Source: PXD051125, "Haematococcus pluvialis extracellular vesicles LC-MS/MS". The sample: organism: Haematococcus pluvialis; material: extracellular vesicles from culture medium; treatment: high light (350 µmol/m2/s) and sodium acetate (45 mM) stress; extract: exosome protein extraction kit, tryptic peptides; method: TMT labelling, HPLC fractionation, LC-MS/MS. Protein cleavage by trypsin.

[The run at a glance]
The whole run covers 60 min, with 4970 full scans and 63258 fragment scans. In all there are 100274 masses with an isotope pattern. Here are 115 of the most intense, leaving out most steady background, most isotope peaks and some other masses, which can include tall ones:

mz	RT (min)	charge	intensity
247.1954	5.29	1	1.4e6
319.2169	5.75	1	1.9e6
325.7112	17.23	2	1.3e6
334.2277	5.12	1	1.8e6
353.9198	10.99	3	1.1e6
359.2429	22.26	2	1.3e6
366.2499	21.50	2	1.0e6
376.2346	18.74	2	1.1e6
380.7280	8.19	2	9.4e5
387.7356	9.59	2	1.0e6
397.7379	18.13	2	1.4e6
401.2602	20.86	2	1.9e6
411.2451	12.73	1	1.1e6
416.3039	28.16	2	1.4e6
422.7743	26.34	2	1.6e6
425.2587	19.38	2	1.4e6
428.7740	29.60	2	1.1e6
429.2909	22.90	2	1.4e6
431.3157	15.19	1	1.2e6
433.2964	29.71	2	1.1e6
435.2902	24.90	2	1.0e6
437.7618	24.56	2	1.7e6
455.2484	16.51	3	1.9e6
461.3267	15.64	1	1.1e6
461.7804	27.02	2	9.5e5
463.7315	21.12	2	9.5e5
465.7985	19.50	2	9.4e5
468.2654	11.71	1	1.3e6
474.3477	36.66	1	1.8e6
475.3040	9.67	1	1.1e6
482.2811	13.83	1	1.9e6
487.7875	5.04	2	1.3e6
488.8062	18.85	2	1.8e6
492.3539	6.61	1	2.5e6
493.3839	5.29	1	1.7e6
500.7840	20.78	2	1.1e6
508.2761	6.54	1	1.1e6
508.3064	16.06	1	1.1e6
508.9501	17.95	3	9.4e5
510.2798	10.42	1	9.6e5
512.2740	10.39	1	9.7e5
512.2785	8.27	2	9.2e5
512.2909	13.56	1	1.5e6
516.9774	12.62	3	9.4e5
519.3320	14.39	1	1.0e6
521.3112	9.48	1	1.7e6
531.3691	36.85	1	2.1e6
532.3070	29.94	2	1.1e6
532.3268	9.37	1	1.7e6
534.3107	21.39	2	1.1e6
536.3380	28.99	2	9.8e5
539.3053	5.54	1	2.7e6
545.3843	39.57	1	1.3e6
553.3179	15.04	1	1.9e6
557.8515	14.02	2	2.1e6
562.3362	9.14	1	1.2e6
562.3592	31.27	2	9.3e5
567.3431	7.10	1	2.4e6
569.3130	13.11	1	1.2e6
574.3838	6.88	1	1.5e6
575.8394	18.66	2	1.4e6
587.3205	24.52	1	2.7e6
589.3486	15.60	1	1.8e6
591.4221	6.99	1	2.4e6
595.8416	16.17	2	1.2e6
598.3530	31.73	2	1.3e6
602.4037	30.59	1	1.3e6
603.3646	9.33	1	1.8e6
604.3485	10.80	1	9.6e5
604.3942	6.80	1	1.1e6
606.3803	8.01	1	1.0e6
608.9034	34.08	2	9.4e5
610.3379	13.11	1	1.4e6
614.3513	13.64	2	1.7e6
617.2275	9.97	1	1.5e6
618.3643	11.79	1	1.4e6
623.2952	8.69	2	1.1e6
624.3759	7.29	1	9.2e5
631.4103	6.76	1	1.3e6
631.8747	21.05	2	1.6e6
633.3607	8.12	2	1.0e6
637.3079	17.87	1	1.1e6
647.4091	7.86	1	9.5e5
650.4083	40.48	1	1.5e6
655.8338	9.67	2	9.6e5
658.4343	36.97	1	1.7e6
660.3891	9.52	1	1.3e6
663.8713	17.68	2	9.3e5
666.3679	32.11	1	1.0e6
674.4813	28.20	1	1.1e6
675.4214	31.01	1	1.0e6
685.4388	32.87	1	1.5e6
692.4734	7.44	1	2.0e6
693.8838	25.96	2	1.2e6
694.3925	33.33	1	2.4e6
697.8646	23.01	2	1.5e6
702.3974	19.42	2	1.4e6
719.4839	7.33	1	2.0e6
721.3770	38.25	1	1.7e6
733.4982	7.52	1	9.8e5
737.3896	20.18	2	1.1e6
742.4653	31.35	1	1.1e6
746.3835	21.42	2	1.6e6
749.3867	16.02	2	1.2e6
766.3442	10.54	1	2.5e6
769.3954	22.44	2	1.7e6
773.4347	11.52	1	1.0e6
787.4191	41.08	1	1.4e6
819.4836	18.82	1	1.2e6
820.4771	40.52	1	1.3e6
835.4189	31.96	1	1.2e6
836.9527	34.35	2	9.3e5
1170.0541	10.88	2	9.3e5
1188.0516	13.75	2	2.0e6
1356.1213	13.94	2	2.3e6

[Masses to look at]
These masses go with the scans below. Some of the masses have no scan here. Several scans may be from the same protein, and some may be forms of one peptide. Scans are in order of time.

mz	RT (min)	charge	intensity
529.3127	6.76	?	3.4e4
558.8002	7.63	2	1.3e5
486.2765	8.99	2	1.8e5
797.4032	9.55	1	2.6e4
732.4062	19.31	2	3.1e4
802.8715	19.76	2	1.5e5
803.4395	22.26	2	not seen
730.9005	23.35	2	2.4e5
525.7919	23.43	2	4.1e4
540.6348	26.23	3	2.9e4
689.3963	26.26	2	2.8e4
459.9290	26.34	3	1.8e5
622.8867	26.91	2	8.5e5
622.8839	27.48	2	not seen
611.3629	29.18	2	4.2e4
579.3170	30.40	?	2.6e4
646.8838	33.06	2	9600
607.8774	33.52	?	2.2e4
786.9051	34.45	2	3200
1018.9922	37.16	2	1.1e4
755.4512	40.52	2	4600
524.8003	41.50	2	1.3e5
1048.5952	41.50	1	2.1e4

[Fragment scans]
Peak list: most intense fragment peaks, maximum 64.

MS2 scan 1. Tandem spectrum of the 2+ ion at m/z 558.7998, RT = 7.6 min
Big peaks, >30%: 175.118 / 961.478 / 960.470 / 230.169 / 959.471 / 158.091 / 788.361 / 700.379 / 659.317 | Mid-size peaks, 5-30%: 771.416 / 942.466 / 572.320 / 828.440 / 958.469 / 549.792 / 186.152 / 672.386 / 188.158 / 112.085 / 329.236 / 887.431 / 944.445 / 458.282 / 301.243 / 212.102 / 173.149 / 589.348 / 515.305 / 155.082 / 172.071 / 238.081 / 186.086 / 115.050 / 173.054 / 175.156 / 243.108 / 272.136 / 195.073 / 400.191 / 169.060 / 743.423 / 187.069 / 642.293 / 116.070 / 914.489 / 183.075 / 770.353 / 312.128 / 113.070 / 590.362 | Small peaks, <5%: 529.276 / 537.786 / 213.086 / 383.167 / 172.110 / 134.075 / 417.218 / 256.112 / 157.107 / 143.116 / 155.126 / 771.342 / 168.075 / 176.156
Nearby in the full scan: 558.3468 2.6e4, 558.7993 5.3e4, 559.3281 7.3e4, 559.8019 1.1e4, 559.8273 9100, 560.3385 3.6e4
Assignments: {"y1 +R": 175.118, "y4 +AGN": 417.218, "y7 +GGQ": 659.317, "y8 +E": 788.361, "b1 +(tmt)-V": 329.236, "b2 +E": 458.282, "b3 +G": 515.305, "b4 +G": 572.320, "b5 +Q": 700.379, "b6 +A": 771.416, "b7 +G": 828.440, "y1-H2O": 157.107, "y1-NH3": 158.091, "y2-NH3": 272.136, "y4-NH3": 400.191, "y7-NH3": 642.293, "y8-H2O": 770.353, "a1": 301.243, "a5": 672.386, "a6": 743.423, "parent-H2O 2+": 549.792, "internal GG": 115.050, "internal EG-H2O": 169.060, "internal GN": 172.071, "internal GQ": 186.086, "internal EG": 187.069, "internal GGQ": 243.108, "R-NH3 immonium": 112.085, "whole tag": 230.169}
Likeliest peptide: (tmt)-VEGGQAGNR
Confidence in the match: 99%
From: 60S ribosomal protein L7 (HaLaN_10989, A0A699ZGY1, Haematococcus lacustris)

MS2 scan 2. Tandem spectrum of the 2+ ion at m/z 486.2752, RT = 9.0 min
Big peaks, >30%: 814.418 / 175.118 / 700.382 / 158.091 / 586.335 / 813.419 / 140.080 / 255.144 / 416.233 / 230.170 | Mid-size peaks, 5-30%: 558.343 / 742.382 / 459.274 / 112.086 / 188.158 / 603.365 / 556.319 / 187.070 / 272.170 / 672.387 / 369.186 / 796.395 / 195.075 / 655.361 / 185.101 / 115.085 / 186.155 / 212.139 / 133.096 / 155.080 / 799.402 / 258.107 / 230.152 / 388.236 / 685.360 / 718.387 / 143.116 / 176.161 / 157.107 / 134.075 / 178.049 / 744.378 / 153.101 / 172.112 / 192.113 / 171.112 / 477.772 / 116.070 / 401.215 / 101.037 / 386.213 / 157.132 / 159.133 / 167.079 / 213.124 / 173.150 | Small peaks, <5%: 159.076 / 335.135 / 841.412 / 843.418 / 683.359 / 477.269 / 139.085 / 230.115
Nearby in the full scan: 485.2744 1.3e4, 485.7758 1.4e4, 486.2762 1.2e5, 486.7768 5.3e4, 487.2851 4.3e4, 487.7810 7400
Assignments: {"y1 +R": 175.118, "y2 +P": 272.170, "y3 +N": 386.213, "y5 +AV": 556.319, "y6 +E": 685.360, "b2 +(tmt)-GE": 416.233, "b4 +AV": 586.335, "b5 +N": 700.382, "y1-H2O": 157.107, "y1-NH3": 158.091, "y2-NH3": 255.144, "y3-NH3": 369.186, "b5-NH3": 683.359, "a2": 388.236, "a3": 459.274, "a4": 558.343, "a5": 672.387, "parent-H2O 2+": 477.269, "internal AV-CO": 143.116, "internal AV": 171.112, "R-NH3 immonium": 112.086, "whole tag": 230.170}
Likeliest peptide: (tmt)-GEAVNPR
Confidence in the match: 65%
From: MFS domain-containing protein (HaLaN_11941, A0A699ZJ04, Haematococcus lacustris), if the peptide is right

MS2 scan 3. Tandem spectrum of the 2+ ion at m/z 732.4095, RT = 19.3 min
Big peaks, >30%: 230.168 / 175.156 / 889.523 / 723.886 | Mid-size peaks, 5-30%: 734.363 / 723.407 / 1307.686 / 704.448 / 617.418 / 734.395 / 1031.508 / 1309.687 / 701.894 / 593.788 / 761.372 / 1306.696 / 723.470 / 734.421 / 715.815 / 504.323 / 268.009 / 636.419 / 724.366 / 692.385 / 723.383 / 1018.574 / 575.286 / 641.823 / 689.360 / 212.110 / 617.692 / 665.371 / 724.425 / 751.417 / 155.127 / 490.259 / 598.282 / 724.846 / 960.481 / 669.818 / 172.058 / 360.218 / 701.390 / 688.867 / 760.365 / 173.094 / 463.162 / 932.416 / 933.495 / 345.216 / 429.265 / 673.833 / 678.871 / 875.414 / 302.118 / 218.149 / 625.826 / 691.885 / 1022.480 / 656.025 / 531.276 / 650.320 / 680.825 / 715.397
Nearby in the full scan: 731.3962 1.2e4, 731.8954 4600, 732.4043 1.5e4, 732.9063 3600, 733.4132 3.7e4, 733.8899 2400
Assignments: {"y4": 617.418, "y5 +S": 704.448, "y8 +GGA": 889.523, "y9 +E": 1018.574, "b3 +(tmt)-ESE": 575.286, "b6 +GGA": 760.365, "b8 +SL": 960.481, "b9 +A": 1031.508, "parent-H2O 2+": 723.407, "parent-NH3 2+": 723.886, "whole tag": 230.168}
Likeliest peptide: (tmt)-ESEGGASLAGK(tmt)
Confidence in the match: 99%
From: CBF domain-containing protein (HaLaN_20185, A0A699ZND6, Haematococcus lacustris)

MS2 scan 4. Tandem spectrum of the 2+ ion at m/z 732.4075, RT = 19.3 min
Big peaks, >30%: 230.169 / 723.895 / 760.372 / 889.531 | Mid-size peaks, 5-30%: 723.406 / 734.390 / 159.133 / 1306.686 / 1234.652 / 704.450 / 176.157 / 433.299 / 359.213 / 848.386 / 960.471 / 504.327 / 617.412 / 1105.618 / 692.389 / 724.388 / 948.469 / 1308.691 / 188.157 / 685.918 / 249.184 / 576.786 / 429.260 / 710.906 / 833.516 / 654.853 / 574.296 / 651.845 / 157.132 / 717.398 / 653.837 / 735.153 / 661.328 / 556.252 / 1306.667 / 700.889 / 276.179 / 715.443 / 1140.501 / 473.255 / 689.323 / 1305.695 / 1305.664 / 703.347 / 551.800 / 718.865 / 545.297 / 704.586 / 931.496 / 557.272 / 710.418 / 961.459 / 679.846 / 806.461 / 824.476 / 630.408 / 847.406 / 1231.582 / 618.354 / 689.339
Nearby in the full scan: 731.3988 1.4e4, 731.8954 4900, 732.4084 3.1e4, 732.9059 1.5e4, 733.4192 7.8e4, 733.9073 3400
Same precursor as scan 3 and at about the same time. Shared peaks include scan 3's b6, b8, y4, y5 and y8.
Assignments: {"y2 +GK(tmt)": 433.299, "y3 +A": 504.327, "y4 +L": 617.412, "y5 +S": 704.450, "y8 +GGA": 889.531, "y10 +SE": 1105.618, "b1 +(tmt)-E": 359.213, "b5": 689.323, "b6 +A": 760.372, "b7 +S": 847.406, "b8 +L": 960.471, "b3-H2O": 557.272, "parent-H2O 2+": 723.406, "parent-NH3 2+": 723.895, "whole tag": 230.169}
Likeliest peptide: (tmt)-ESEGGASLAGK(tmt)
Confidence in the match: 99%
From: CBF domain-containing protein (HaLaN_20185, A0A699ZND6, Haematococcus lacustris)

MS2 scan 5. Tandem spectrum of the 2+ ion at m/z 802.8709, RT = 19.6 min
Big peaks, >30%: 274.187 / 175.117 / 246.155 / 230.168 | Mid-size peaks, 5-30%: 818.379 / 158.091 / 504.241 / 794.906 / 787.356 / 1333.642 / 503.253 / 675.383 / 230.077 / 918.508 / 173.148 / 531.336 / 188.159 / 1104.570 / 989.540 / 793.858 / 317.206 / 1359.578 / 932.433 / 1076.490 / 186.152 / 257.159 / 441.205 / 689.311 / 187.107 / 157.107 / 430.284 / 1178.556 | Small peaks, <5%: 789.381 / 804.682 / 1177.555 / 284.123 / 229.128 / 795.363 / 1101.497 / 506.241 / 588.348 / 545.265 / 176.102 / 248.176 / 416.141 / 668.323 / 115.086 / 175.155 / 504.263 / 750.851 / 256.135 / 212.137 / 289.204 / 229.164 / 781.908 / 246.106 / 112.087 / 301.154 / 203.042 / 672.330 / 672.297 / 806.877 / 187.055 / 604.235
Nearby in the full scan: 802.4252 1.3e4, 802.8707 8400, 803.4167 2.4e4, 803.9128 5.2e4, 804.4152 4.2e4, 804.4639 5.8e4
Assignments: {"y1 +R": 175.117, "y2 +A": 246.155, "y5 +SPD": 545.265, "y7 +LC(cam)": 818.379, "y10 +PAD": 1101.497, "b2 +(tmt)-C(cam)N": 504.241, "b4 +PA": 672.330, "b5 +D": 787.356, "b10": 1359.578, "y1-H2O": 157.107, "y1-NH3": 158.091, "y2-NH3": 229.128, "y4-NH3": 441.205, "parent-H2O 2+": 793.858, "internal PAD": 284.123, "R-NH3 immonium": 112.087, "whole tag": 230.168}
Likeliest peptide: (tmt)-C(cam)NPADLC(cam)SPDAR
Confidence in the match: 99%
From: Multidomain presynaptic cytomatrix protein (HaLaN_01344, A0A699YBH7, Haematococcus lacustris)

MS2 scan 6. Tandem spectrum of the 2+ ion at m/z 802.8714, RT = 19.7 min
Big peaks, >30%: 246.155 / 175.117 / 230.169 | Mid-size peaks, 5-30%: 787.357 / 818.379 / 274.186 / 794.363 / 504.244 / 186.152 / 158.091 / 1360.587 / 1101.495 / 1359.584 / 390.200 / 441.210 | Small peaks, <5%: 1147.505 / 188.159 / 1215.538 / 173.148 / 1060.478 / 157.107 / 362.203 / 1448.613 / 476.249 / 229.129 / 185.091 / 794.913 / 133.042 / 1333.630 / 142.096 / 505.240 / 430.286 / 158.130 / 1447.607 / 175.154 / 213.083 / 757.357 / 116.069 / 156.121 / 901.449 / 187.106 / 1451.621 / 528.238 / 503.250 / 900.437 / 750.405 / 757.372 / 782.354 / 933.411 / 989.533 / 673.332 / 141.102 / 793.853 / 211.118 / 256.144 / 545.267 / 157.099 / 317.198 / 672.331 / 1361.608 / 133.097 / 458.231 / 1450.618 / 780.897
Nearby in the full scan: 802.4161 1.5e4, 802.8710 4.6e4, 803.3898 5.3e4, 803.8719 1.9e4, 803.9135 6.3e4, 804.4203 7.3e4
Same precursor as scan 5 and at about the same time. Shared peaks include that scan's b4, b5, b10, y1, y2, y5, y7 and y10.
Assignments: {"y1 +R": 175.117, "y2 +A": 246.155, "y4 +PD": 458.231, "y5 +S": 545.267, "y7 +LC(cam)": 818.379, "y8 +D": 933.411, "y10 +PA": 1101.495, "y11 +N": 1215.538, "b1 +(tmt)-C(cam)": 390.200, "b2 +N": 504.244, "b4 +PA": 672.331, "b5 +D": 787.357, "b6 +L": 900.437, "b7 +C(cam)": 1060.478, "b8 +S": 1147.505, "b10 +PD": 1359.584, "y1-H2O": 157.107, "y1-NH3": 158.091, "y2-NH3": 229.129, "y4-NH3": 441.210, "y5-NH3": 528.238, "a1": 362.203, "a2": 476.249, "parent-NH3 2+": 794.363, "internal SP": 185.091, "C(cam) immonium": 133.042, "whole tag": 230.169, "b6 isotope": 901.449, "b10 isotope": 1360.587}
Likeliest peptide: (tmt)-C(cam)NPADLC(cam)SPDAR
Confidence in the match: 99%
From: Multidomain presynaptic cytomatrix protein (HaLaN_01344, A0A699YBH7, Haematococcus lacustris)

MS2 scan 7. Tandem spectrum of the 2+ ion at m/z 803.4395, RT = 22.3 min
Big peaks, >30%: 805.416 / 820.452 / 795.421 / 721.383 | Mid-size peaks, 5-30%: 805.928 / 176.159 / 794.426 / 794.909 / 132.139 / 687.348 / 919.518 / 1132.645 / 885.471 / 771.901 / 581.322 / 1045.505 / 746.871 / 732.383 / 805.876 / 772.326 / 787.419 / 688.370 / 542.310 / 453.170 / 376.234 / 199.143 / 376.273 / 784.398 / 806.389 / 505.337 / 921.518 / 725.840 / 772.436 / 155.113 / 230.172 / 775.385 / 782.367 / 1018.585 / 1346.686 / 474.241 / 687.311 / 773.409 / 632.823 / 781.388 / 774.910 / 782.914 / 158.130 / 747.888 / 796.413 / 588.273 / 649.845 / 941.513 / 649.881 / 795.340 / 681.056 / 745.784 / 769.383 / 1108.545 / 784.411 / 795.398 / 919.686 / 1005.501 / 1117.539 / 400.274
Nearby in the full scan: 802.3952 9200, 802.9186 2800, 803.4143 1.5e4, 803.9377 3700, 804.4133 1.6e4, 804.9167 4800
Assignments: {"y1 +K(tmt)": 376.273, "y4 +C(cam)NA": 721.383, "y5 +V": 820.452, "y6 +V": 919.518, "y7 +V": 1018.585, "b2 +(tmt)-ED": 474.241, "b3 +N": 588.273, "b4 +V": 687.348, "b6 +VV": 885.471, "b7 +C(cam)": 1045.505, "b5-NH3": 769.383, "parent-H2O 2+": 794.426, "parent-NH3 2+": 794.909}
Likeliest peptide: (tmt)-EDNVVVC(cam)NAK(tmt)
Confidence in the match: 99%
From: Inosine-5'-monophosphate dehydrogenase (HaLaN_28449, A0A6A0AAH5, Haematococcus lacustris)

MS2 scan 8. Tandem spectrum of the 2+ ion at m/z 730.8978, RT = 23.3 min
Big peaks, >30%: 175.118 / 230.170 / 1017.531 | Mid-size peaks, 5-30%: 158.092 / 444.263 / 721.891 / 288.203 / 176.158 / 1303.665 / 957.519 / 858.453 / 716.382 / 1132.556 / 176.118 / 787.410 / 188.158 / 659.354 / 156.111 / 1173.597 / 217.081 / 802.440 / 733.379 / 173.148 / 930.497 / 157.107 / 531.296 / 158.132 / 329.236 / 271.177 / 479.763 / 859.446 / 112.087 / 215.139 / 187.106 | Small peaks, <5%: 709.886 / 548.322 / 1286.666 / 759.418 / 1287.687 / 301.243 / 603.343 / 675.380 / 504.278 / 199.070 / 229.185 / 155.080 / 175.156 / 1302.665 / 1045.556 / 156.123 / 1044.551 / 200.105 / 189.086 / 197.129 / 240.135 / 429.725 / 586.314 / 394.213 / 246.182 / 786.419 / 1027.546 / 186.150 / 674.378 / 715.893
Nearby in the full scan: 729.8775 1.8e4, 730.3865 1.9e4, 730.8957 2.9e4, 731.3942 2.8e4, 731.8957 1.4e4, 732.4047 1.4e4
Assignments: {"y1 +R": 175.118, "y2 +L": 288.203, "y4 +SE": 504.278, "y5 +V": 603.343, "y6 +A": 674.378, "y8 +GA": 802.440, "y9 +Q": 930.497, "y10 +S": 1017.531, "y11 +D": 1132.556, "b1 +(tmt)-V": 329.236, "b2 +D": 444.263, "b3 +S": 531.296, "b4 +Q": 659.354, "b5 +G": 716.382, "b6 +A": 787.410, "b7 +A": 858.453, "b8 +V": 957.519, "b9 +S": 1044.551, "b10 +E": 1173.597, "b11 +L": 1286.666, "y1-H2O": 157.107, "y1-NH3": 158.092, "y2-NH3": 271.177, "y5-NH3": 586.314, "a1": 301.243, "a6": 759.418, "parent-H2O 2+": 721.891, "internal VS": 187.106, "internal SE-CO": 189.086, "internal SE-H2O": 199.070, "internal GAA": 200.105, "internal SE": 217.081, "R-NH3 immonium": 112.087, "whole tag": 230.170, "b9 isotope": 1045.556}
Likeliest peptide: (tmt)-VDSQGAAVSELR
Confidence in the match: 99%
From: Cell division control 48-like protein B (HaLaN_30849, A0A6A0AG91, Haematococcus lacustris)

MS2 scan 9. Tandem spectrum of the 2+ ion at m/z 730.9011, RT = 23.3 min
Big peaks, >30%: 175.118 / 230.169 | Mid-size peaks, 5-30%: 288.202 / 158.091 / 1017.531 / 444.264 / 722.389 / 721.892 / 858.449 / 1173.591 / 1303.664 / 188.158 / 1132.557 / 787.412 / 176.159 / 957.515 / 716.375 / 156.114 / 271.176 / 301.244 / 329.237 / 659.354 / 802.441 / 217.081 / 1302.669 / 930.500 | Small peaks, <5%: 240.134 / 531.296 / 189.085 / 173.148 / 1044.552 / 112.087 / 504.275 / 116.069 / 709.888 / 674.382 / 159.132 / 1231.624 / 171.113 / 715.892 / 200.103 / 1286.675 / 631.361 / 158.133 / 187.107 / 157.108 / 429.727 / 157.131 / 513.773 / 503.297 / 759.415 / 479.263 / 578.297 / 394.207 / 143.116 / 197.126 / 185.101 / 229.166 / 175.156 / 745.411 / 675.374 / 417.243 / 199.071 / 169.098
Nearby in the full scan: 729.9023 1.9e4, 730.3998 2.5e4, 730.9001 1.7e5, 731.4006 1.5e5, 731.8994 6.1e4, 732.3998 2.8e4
Same precursor as scan 8 and at about the same time. Recurring here: scan 8's y1, y2, y4, y6, y8, y9, y10 and y11.
Assignments: {"y1 +R": 175.118, "y2 +L": 288.202, "y3 +E": 417.243, "y4 +S": 504.275, "y6 +AV": 674.382, "y7 +A": 745.411, "y8 +G": 802.441, "y9 +Q": 930.500, "y10 +S": 1017.531, "y11 +D": 1132.557, "b1 +(tmt)-V": 329.237, "b2 +D": 444.264, "b3 +S": 531.296, "b4 +Q": 659.354, "b5 +G": 716.375, "b6 +A": 787.412, "b7 +A": 858.449, "b8 +V": 957.515, "b9 +S": 1044.552, "b10 +E": 1173.591, "b11 +L": 1286.675, "y1-H2O": 157.108, "y1-NH3": 158.091, "y2-NH3": 271.176, "a1": 301.244, "a3": 503.297, "a4": 631.361, "a6": 759.415, "parent-H2O 2+": 721.892, "parent-NH3 2+": 722.389, "internal AV-CO": 143.116, "internal VS-H2O": 169.098, "internal AV": 171.113, "internal VS": 187.107, "internal SE-CO": 189.085, "internal SE-H2O": 199.071, "internal GAA": 200.103, "internal SE": 217.081, "R-NH3 immonium": 112.087, "whole tag": 230.169}
Likeliest peptide: (tmt)-VDSQGAAVSELR
Confidence in the match: 99%
From: Cell division control 48-like protein B (HaLaN_30849, A0A6A0AG91, Haematococcus lacustris)

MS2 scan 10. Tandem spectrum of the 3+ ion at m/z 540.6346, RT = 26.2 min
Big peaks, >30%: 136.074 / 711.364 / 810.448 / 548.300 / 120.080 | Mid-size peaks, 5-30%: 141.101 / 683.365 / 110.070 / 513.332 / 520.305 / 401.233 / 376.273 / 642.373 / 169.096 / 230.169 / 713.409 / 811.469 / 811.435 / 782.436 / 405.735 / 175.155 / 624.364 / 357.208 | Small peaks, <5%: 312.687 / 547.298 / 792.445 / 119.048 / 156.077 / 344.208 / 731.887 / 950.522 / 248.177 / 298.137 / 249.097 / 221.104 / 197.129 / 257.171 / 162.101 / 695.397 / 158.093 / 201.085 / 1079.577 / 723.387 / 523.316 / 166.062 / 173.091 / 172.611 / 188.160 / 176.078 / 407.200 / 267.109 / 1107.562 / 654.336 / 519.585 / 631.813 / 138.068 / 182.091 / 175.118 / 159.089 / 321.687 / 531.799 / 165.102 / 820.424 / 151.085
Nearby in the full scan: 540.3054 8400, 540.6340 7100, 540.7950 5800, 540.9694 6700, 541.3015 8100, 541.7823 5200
Assignments: {"y1 +K(tmt)": 376.273, "y2 +H": 513.332, "y2 2+": 257.171, "y3 +E": 642.373, "y3 2+": 321.687, "y4 +A": 713.409, "y4 2+": 357.208, "y5 2+ +P": 405.735, "b1 +(tmt)-N": 344.208, "b2 +G": 401.233, "b3 +F": 548.300, "b4 +Y": 711.364, "b8": 1107.562, "y3-H2O": 624.364, "y3-H2O 2+": 312.687, "y4-H2O": 695.397, "y5-H2O": 792.445, "a3": 520.305, "a4": 683.365, "parent 2+": 810.448, "internal PA-CO": 141.101, "internal PA": 169.096, "internal AE-CO": 173.091, "internal VP": 197.129, "internal AE": 201.085, "internal EH-H2O": 249.097, "internal EH": 267.109, "internal PAE": 298.137, "H immonium": 110.070, "F immonium": 120.080, "Y immonium": 136.074, "whole tag": 230.169}
Likeliest peptide: (tmt)-NGFYVPAEHK(tmt)
Confidence in the match: 99%
From: 60S ribosomal protein L7 (HaLaN_10989, A0A699ZGY1, Haematococcus lacustris)

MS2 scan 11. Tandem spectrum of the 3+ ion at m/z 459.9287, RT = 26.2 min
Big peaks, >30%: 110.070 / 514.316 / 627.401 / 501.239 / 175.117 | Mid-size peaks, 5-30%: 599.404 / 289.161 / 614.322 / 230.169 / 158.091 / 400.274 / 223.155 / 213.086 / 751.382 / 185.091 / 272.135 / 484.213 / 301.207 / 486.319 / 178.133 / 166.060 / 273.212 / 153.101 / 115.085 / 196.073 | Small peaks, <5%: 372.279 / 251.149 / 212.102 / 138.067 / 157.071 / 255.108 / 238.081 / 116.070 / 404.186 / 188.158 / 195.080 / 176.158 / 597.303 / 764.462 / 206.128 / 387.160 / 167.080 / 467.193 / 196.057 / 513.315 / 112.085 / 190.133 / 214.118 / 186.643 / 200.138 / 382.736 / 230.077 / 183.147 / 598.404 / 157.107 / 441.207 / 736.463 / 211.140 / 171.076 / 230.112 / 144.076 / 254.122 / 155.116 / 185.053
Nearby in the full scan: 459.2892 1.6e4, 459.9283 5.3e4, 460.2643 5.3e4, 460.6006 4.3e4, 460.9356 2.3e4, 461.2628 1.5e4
Assignments: {"y1 +R": 175.117, "y2 +N": 289.161, "y3 +D": 404.186, "y4 +P": 501.239, "y5 +L": 614.322, "y6 +H": 751.382, "b1 +(tmt)-A": 301.207, "b2 +V": 400.274, "b3 +N": 514.316, "b4 +I": 627.401, "b5 +H": 764.462, "b5 2+": 382.736, "y1-H2O": 157.107, "y1-NH3": 158.091, "y2-NH3": 272.135, "y3-NH3": 387.160, "y4-NH3": 484.213, "y5-NH3": 597.303, "a1": 273.212, "a2": 372.279, "a3": 486.319, "a4": 599.404, "a5": 736.463, "internal PD-CO": 185.091, "internal PD": 213.086, "internal VN": 214.118, "internal IH-CO": 223.155, "internal DN": 230.077, "internal IH": 251.149, "H immonium": 110.070, "R-NH3 immonium": 112.085, "whole tag": 230.169}
Likeliest peptide: (tmt)-AVNIHLPDNR
Confidence in the match: 99%
From: Putative lipid kinase (HaLaN_08498, A0A699Z158, Haematococcus lacustris)

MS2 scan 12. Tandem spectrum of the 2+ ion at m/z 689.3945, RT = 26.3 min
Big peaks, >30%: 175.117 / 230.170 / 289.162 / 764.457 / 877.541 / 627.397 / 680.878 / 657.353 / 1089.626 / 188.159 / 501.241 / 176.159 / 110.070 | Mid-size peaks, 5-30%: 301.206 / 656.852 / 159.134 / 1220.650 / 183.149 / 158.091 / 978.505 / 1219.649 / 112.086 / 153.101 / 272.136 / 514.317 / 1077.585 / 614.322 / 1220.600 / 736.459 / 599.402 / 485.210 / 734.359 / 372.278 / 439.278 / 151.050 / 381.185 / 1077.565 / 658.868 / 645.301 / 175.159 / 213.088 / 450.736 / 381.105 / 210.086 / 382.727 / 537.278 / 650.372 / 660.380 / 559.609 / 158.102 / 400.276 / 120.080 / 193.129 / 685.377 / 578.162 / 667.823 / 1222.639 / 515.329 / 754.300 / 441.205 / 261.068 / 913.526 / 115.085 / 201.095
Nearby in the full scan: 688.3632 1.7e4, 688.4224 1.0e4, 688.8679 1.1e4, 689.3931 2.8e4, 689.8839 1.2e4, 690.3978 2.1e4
Same neutral mass as scan 11, in a different charge state and at about the same time. Shared peaks include that scan's b3, b4, b5, b5 2+, y1, y2, y4 and y5.
Assignments: {"y1 +R": 175.117, "y2 +N": 289.162, "y4 +PD": 501.241, "y5 +L": 614.322, "y8 +NIH": 978.505, "y9 +V": 1077.585, "b1 +(tmt)-A": 301.206, "b2 +V": 400.276, "b3 +N": 514.317, "b4 +I": 627.397, "b5 +H": 764.457, "b5 2+": 382.727, "b6 +L": 877.541, "b6 2+": 439.278, "b8 +PD": 1089.626, "y1-NH3": 158.091, "y2-NH3": 272.136, "y6-NH3": 734.359, "a2": 372.278, "a4": 599.402, "a5": 736.459, "parent-NH3 2+": 680.878, "internal PD": 213.088, "H immonium": 110.070, "R-NH3 immonium": 112.086, "whole tag": 230.170}
Likeliest peptide: (tmt)-AVNIHLPDNR
Confidence in the match: 99%
From: Putative lipid kinase (HaLaN_08498, A0A699Z158, Haematococcus lacustris)

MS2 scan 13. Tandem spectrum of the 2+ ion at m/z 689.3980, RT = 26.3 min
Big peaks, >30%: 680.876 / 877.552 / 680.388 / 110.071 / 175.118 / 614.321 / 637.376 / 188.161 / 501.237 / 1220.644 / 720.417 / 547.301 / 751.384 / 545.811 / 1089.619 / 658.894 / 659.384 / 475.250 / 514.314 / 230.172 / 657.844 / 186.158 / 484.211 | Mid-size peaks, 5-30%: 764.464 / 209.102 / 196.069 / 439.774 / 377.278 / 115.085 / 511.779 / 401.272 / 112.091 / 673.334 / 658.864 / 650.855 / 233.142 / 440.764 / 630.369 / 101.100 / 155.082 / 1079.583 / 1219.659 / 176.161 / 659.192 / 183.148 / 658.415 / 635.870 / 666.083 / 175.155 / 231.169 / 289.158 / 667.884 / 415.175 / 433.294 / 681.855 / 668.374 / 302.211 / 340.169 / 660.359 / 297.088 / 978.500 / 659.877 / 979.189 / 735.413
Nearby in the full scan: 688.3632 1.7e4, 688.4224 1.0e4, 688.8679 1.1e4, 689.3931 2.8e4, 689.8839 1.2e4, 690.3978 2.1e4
Same precursor as scan 12 and at about the same time. The peaks in common include that scan's b5, b6, b8, y1, y2, y4, y5 and y8.
Assignments: {"y1 +R": 175.118, "y2 +N": 289.158, "y4 +PD": 501.237, "y5 +L": 614.321, "y6 +H": 751.384, "y8 +NI": 978.500, "b3 +(tmt)-AVN": 514.314, "b5 +IH": 764.464, "b6 +L": 877.552, "b8 +PD": 1089.619, "y4-NH3": 484.211, "parent-H2O 2+": 680.388, "parent-NH3 2+": 680.876, "H immonium": 110.071}
Likeliest peptide: (tmt)-AVNIHLPDNR
Confidence in the match: 90%
From: Putative lipid kinase (HaLaN_08498, A0A699Z158, Haematococcus lacustris)

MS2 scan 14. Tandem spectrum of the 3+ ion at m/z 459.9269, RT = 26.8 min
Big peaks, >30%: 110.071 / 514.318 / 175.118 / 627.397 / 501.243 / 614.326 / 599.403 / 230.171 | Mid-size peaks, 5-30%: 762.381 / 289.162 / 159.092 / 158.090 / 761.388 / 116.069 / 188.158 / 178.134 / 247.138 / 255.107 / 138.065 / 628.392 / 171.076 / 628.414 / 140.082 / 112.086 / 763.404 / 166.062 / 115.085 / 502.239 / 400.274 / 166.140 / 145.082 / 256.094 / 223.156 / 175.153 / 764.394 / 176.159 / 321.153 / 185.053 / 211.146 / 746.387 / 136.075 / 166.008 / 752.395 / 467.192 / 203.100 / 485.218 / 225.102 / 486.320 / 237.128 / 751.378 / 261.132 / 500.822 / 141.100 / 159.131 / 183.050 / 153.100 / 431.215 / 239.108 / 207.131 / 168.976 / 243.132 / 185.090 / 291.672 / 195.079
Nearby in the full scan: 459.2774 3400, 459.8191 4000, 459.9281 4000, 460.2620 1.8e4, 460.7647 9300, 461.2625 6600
The same precursor as scan 11. Shared peaks include scan 11's b2, b3, b4, y1, y2, y4, y5 and y6.
Assignments: {"y1 +R": 175.118, "y2 +N": 289.162, "y2 2+": 145.082, "y4 +PD": 501.243, "y5 +L": 614.326, "y6 +H": 751.378, "b2 +(tmt)-AV": 400.274, "b3 +N": 514.318, "b4 +I": 627.397, "y1-NH3": 158.090, "a3": 486.320, "a4": 599.403, "H immonium": 110.071, "R-NH3 immonium": 112.086, "whole tag": 230.171}
Likeliest peptide: (tmt)-AVNIHLPDNR
Confidence in the match: 90%
From: Putative lipid kinase (HaLaN_08498, A0A699Z158, Haematococcus lacustris)

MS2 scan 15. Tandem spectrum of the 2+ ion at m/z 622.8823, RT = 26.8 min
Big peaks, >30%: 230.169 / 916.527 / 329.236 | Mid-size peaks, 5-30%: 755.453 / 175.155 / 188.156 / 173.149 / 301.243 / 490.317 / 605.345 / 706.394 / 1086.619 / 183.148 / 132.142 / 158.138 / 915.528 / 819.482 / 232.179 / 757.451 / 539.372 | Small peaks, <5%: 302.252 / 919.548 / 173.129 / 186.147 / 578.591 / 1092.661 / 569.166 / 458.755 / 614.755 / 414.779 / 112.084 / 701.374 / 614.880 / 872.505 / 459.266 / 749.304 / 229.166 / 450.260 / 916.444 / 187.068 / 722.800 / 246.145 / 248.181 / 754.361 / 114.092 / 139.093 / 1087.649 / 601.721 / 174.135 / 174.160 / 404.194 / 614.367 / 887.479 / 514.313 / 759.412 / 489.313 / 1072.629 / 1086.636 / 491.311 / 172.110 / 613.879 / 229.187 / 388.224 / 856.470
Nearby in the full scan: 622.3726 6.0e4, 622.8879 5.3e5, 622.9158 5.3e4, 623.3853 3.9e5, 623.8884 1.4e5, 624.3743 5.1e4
Assignments: {"y2 +NK(tmt)": 490.317, "y3 +D": 605.345, "y4 +T": 706.394, "y5 +L": 819.482, "y6 +P": 916.527, "b1 +(tmt)-V": 329.236, "b3 +PL": 539.372, "b5 +TD": 755.453, "y6-NH3 2+": 450.260, "a1": 301.243, "parent-H2O 2+": 613.879, "parent-NH3 2+": 614.367, "whole tag": 230.169}
Likeliest peptide: (tmt)-VPLTDNK(tmt)
Confidence in the match: 90%
From: 60S ribosomal protein L7 (HaLaN_10989, A0A699ZGY1, Haematococcus lacustris)

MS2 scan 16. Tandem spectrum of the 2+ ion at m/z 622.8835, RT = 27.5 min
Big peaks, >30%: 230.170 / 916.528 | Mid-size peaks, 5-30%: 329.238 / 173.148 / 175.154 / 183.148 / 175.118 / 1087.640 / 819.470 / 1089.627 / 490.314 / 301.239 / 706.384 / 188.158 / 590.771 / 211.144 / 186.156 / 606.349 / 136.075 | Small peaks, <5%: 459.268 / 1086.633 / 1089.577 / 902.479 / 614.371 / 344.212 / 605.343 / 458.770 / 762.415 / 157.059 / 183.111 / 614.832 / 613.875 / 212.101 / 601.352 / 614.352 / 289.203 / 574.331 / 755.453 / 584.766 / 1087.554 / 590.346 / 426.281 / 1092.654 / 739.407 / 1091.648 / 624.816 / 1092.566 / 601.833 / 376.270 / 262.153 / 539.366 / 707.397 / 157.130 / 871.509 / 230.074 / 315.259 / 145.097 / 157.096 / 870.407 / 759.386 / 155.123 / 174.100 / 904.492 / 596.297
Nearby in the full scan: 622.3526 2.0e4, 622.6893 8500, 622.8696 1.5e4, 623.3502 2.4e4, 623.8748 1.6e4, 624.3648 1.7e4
The same precursor as scan 15. The peaks in common include that scan's b1, b3, b5, y2, y3, y4, y5 and y6.
Assignments: {"y1 +K(tmt)": 376.270, "y2 +N": 490.314, "y3 +D": 605.343, "y4 +T": 706.384, "y5 +L": 819.470, "y6 +P": 916.528, "y6 2+": 458.770, "b1 +(tmt)-V": 329.238, "b2 +P": 426.281, "b3 +L": 539.366, "b5 +TD": 755.453, "a1": 301.239, "parent-H2O 2+": 613.875, "parent-NH3 2+": 614.371, "whole tag": 230.170, "y6 2+ isotope": 459.268}
Likeliest peptide: (tmt)-VPLTDNK(tmt)
Confidence in the match: 95%
From: 60S ribosomal protein L7 (HaLaN_10989, A0A699ZGY1, Haematococcus lacustris)

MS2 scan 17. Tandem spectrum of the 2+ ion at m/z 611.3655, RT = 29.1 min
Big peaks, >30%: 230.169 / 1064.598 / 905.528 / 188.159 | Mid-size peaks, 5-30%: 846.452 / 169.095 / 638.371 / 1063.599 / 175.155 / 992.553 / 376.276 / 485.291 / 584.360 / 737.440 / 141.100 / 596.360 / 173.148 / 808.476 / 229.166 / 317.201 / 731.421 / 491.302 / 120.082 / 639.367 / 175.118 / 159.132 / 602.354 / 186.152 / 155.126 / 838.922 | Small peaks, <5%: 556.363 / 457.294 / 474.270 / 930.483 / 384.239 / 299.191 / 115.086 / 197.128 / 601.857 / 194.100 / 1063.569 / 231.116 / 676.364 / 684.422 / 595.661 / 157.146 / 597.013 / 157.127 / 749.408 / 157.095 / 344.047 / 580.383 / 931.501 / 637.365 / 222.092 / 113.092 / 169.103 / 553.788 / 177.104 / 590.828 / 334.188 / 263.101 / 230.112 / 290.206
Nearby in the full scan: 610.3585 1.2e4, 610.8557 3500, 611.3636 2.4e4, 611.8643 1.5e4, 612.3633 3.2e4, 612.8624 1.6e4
Assignments: {"y1 +K(tmt)": 376.276, "y2 +D": 491.302, "y3 +F": 638.371, "y4 +V": 737.440, "y5 +A": 808.476, "y6 +P": 905.528, "b1 +(tmt)-S": 317.201, "b3 +PA": 485.291, "b4 +V": 584.360, "b5 +F": 731.421, "b6 +D": 846.452, "a3": 457.294, "a4": 556.363, "parent-H2O 2+": 602.354, "F immonium": 120.082, "whole tag": 230.169}
Likeliest peptide: (tmt)-SPAVFDK(tmt)
Confidence in the match: 90%
From: Non-discriminatory gln-glu-trna synthetase (HaLaN_01693, A0A699YC82, Haematococcus lacustris)

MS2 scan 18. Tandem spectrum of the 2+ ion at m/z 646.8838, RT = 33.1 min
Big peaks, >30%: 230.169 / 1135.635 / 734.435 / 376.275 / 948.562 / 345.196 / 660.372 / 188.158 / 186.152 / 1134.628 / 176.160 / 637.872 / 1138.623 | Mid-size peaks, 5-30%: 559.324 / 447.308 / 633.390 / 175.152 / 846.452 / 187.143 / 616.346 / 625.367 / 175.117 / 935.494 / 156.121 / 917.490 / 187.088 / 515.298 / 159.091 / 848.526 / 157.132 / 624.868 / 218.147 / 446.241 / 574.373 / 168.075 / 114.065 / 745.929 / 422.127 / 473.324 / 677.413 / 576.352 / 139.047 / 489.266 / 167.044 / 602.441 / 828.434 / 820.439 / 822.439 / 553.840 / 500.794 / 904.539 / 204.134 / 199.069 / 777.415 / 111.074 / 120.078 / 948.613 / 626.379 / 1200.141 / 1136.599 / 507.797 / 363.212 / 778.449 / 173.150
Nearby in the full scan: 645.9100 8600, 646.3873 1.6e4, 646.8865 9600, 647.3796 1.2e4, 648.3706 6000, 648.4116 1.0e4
Assignments: {"y1 +K(tmt)": 376.275, "y2 +A": 447.308, "y3 +W": 633.390, "y4 +T": 734.435, "y6 +TI": 948.562, "b1 +(tmt)-D": 345.196, "b2 +T": 446.241, "b3 +I": 559.324, "b4 +T": 660.372, "b5 +W": 846.452, "b6 +A": 917.490, "b5-H2O": 828.434, "parent-H2O 2+": 637.872, "W immonium": 159.091, "whole tag": 230.169}
Likeliest peptide: (tmt)-DTITWAK(tmt)
Confidence in the match: 80%
From: MFS domain-containing protein (HaLaN_10326, A0A699YVL9, Haematococcus lacustris), if the peptide is right

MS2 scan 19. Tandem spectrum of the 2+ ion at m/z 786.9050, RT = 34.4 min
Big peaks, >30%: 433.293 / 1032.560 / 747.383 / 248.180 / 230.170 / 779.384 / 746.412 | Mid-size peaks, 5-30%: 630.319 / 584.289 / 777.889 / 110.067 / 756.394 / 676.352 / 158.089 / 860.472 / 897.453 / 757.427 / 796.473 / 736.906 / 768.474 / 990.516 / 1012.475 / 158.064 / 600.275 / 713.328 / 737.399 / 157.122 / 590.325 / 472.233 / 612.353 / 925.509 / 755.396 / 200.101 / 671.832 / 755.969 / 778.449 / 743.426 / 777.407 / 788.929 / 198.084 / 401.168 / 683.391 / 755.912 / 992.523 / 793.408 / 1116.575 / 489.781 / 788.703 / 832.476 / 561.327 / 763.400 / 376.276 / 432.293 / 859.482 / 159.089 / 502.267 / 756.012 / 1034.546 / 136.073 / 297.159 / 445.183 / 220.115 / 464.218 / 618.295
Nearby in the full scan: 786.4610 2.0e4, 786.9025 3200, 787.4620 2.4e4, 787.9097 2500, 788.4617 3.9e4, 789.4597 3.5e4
Assignments: {"y1 +K(tmt)": 376.276, "y2 +G": 433.293, "y3 +C(triox)": 584.289, "y4 +E": 713.328, "y6 +AL": 897.453, "y7 +D": 1012.475, "b3 +(tmt)-AM(ox)L": 561.327, "b4 +D": 676.352, "b5 +A": 747.383, "b6 +L": 860.472, "b4-CH4SO": 612.353, "b5-CH4SO": 683.391, "b6-CH4SO": 796.473, "a6": 832.476, "parent-H2O 2+": 777.889, "whole tag": 230.170}
Likeliest peptide: (tmt)-AM(ox)LDALEC(triox)GK(tmt)
Confidence in the match: 90%
From: Aldo_ket_red domain-containing protein (HaLaN_13457, A0A699Z5U4, Haematococcus lacustris)

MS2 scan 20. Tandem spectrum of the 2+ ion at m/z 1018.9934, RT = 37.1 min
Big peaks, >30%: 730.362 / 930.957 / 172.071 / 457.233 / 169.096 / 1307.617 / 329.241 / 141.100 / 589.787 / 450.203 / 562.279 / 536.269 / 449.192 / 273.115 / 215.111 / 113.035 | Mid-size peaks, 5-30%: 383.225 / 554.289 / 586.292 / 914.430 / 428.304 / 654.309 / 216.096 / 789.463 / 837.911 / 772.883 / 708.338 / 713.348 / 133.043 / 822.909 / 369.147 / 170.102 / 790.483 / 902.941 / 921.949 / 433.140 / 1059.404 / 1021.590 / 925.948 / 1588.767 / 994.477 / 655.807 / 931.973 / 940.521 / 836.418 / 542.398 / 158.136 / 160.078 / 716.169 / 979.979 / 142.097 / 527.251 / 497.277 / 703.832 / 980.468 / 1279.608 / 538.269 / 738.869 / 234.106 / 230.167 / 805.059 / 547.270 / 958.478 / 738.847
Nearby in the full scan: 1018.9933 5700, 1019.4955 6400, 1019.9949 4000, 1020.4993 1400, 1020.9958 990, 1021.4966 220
Assignments: {"y3 +GAS": 234.106, "y5 +TN": 449.192, "y6 +L": 562.279, "y8 +PA": 730.362, "b1 +(tmt)-V": 329.241, "b2 +V": 428.304, "b5 +LTM(ox)": 789.463, "b9": 1307.617, "b12 +PAL": 1588.767, "y3-H2O": 216.096, "y8-NH3": 713.348, "a9": 1279.608, "internal TNG": 273.115, "internal PALT": 383.225, "internal PALTNG": 554.289, "C(cam) immonium": 133.043, "whole tag": 230.167}
Likeliest peptide: (tmt)-VVLTM(ox)DNC(cam)EPALTNGAS
Confidence in the match: 90%
From: Uncharacterized protein (HaLaN_28727, A0A6A0ADM4, Haematococcus lacustris)

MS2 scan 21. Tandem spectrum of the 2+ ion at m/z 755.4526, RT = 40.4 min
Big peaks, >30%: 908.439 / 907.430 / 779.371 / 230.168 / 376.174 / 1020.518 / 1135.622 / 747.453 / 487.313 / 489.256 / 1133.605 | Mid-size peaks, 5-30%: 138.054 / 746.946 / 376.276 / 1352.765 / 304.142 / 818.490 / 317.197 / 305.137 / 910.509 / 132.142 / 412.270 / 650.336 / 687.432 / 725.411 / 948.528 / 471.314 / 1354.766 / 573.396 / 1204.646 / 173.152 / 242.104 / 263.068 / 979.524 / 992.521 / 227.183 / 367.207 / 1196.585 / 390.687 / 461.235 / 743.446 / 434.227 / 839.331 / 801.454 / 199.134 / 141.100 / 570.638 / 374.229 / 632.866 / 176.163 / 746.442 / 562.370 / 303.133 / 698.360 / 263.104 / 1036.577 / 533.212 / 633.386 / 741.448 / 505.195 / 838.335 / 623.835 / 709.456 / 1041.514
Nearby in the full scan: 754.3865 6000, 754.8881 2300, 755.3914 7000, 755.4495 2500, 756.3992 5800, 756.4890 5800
Assignments: {"y1 +K(tmt)": 376.276, "y3 +SV": 562.370, "y4 +F": 709.456, "y6 +SN": 910.509, "b1 +(tmt)-S": 317.197, "b3 +LG": 487.313, "b5 +IS": 687.432, "b6 +N": 801.454, "b7 +F": 948.528, "b2-H2O": 412.270, "parent-H2O 2+": 746.442, "parent-NH3 2+": 746.946, "whole tag": 230.168, "parent-NH3 2+ isotope": 747.453}
Likeliest peptide: (tmt)-SLGISNFSVK(tmt)
Confidence in the match: 99%
From: Aldo_ket_red domain-containing protein (HaLaN_13457, A0A699Z5U4, Haematococcus lacustris)

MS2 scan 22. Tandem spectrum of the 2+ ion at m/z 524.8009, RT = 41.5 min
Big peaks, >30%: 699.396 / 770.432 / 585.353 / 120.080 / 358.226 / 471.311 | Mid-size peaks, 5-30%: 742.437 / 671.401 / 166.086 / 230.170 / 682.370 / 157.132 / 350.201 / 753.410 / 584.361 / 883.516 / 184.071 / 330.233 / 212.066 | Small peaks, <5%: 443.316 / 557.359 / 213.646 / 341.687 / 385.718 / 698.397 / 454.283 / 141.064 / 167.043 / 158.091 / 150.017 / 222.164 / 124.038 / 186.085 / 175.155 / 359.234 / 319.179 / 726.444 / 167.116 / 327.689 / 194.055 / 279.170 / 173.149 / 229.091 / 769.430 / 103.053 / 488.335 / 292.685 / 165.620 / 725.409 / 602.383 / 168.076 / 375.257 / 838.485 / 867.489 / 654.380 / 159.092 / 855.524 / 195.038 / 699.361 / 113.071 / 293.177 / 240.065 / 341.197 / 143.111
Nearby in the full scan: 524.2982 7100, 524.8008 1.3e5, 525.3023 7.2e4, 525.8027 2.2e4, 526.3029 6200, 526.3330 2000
Assignments: {"y1 +F": 166.086, "y2 +I": 279.170, "b1 +(tmt)-Q": 358.226, "b2 +I": 471.311, "b3 +N": 585.353, "b4 +N": 699.396, "b5 +A": 770.432, "b6 +I": 883.516, "b2-NH3": 454.283, "b4-NH3": 682.370, "b5-NH3": 753.410, "a1": 330.233, "a2": 443.316, "a3": 557.359, "a4": 671.401, "a5": 742.437, "a6": 855.524, "internal NA-CO": 158.091, "internal NA": 186.085, "internal NN": 229.091, "F immonium": 120.080, "whole tag": 230.170}
Likeliest peptide: (tmt)-QINNAIF
Confidence in the match: 99%
From: 60S ribosomal protein L7 (HaLaN_10989, A0A699ZGY1, Haematococcus lacustris)

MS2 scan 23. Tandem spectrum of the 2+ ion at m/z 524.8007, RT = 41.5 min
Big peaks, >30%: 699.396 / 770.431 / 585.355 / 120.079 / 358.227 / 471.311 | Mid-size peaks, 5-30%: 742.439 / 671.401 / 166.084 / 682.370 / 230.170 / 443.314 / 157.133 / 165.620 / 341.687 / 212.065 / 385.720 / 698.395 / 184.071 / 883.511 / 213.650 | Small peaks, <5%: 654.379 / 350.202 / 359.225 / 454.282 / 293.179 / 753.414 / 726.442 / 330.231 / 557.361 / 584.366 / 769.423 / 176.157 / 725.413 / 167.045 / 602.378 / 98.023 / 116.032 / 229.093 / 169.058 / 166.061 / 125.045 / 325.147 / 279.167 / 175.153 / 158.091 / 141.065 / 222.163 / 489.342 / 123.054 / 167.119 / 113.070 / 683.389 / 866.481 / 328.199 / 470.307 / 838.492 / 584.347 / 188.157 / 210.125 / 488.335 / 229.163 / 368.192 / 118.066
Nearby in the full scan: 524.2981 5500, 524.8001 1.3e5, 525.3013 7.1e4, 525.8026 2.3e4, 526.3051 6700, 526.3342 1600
The same precursor as scan 22 and at about the same time. Recurring here: scan 22's b1, b2, b3, b4, b5, b6, y1 and y2.
Assignments: {"y1 +F": 166.084, "y2 +I": 279.167, "y3 +A": 350.202, "b1 +(tmt)-Q": 358.227, "b2 +I": 471.311, "b3 +N": 585.355, "b4 +N": 699.396, "b5 +A": 770.431, "b6 +I": 883.511, "b2-NH3": 454.282, "b4-NH3": 682.370, "b5-NH3": 753.414, "b6-NH3": 866.481, "a1": 330.231, "a2": 443.314, "a3": 557.361, "a4": 671.401, "a5": 742.439, "internal NN": 229.093, "F immonium": 120.079, "whole tag": 230.170}
Likeliest peptide: (tmt)-QINNAIF
Confidence in the match: 99%
From: 60S ribosomal protein L7 (HaLaN_10989, A0A699ZGY1, Haematococcus lacustris)

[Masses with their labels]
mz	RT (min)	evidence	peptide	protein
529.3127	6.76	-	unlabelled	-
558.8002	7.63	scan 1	(tmt)-VEGGQAGNR	60S ribosomal protein L7 (A0A699ZGY1)
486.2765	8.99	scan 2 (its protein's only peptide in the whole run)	(tmt)-GEAVNPR (uncertain)	MFS domain-containing protein (A0A699ZJ04), if the peptide is right (rests on one peptide)
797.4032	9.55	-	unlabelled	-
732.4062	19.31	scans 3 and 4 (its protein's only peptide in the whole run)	(tmt)-ESEGGASLAGK(tmt)	CBF domain-containing protein (A0A699ZND6) (rests on one peptide)
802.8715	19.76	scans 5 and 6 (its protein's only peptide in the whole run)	(tmt)-C(cam)NPADLC(cam)SPDAR	Multidomain presynaptic cytomatrix protein (A0A699YBH7) (rests on one peptide)
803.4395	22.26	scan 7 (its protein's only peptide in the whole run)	(tmt)-EDNVVVC(cam)NAK(tmt)	Inosine-5'-monophosphate dehydrogenase (A0A6A0AAH5) (rests on one peptide)
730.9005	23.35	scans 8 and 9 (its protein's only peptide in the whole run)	(tmt)-VDSQGAAVSELR	Cell division control 48-like protein B (A0A6A0AG91) (rests on one peptide)
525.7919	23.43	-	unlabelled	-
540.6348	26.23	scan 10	(tmt)-NGFYVPAEHK(tmt)	60S ribosomal protein L7 (A0A699ZGY1)
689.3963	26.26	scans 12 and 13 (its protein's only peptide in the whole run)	(tmt)-AVNIHLPDNR	Putative lipid kinase (A0A699Z158) (rests on one peptide)
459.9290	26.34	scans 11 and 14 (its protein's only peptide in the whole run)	(tmt)-AVNIHLPDNR	Putative lipid kinase (A0A699Z158) (rests on one peptide)
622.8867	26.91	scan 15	(tmt)-VPLTDNK(tmt)	60S ribosomal protein L7 (A0A699ZGY1)
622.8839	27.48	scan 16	(tmt)-VPLTDNK(tmt)	60S ribosomal protein L7 (A0A699ZGY1)
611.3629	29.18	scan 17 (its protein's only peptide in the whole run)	(tmt)-SPAVFDK(tmt)	Non-discriminatory gln-glu-trna synthetase (A0A699YC82) (rests on one peptide)
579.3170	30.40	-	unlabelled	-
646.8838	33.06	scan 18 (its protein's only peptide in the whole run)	(tmt)-DTITWAK(tmt) (uncertain)	MFS domain-containing protein (A0A699YVL9), if the peptide is right (rests on one peptide)
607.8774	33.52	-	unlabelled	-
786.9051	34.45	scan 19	(tmt)-AM(ox)LDALEC(triox)GK(tmt)	Aldo_ket_red domain-containing protein (A0A699Z5U4)
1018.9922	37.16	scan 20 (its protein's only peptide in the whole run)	(tmt)-VVLTM(ox)DNC(cam)EPALTNGAS	Uncharacterized protein (A0A6A0ADM4) (rests on one peptide)
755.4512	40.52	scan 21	(tmt)-SLGISNFSVK(tmt)	Aldo_ket_red domain-containing protein (A0A699Z5U4)
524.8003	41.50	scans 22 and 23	(tmt)-QINNAIF	60S ribosomal protein L7 (A0A699ZGY1)
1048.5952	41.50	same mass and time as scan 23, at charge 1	(tmt)-QINNAIF	60S ribosomal protein L7 (A0A699ZGY1)

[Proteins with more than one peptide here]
- Scans 1, 10, 15, 16, 22 and 23: 4 peptides of 60S ribosomal protein L7 (HaLaN_10989, A0A699ZGY1, Haematococcus lacustris). These scans cover residues 87-96, 124-130, 175-181 and 236-244 of its 256 residues.
- Scans 19 and 21: 2 peptides of Aldo_ket_red domain-containing protein (HaLaN_13457, A0A699Z5U4, Haematococcus lacustris). These scans cover residues 136-145 and 264-273 of its 310 residues.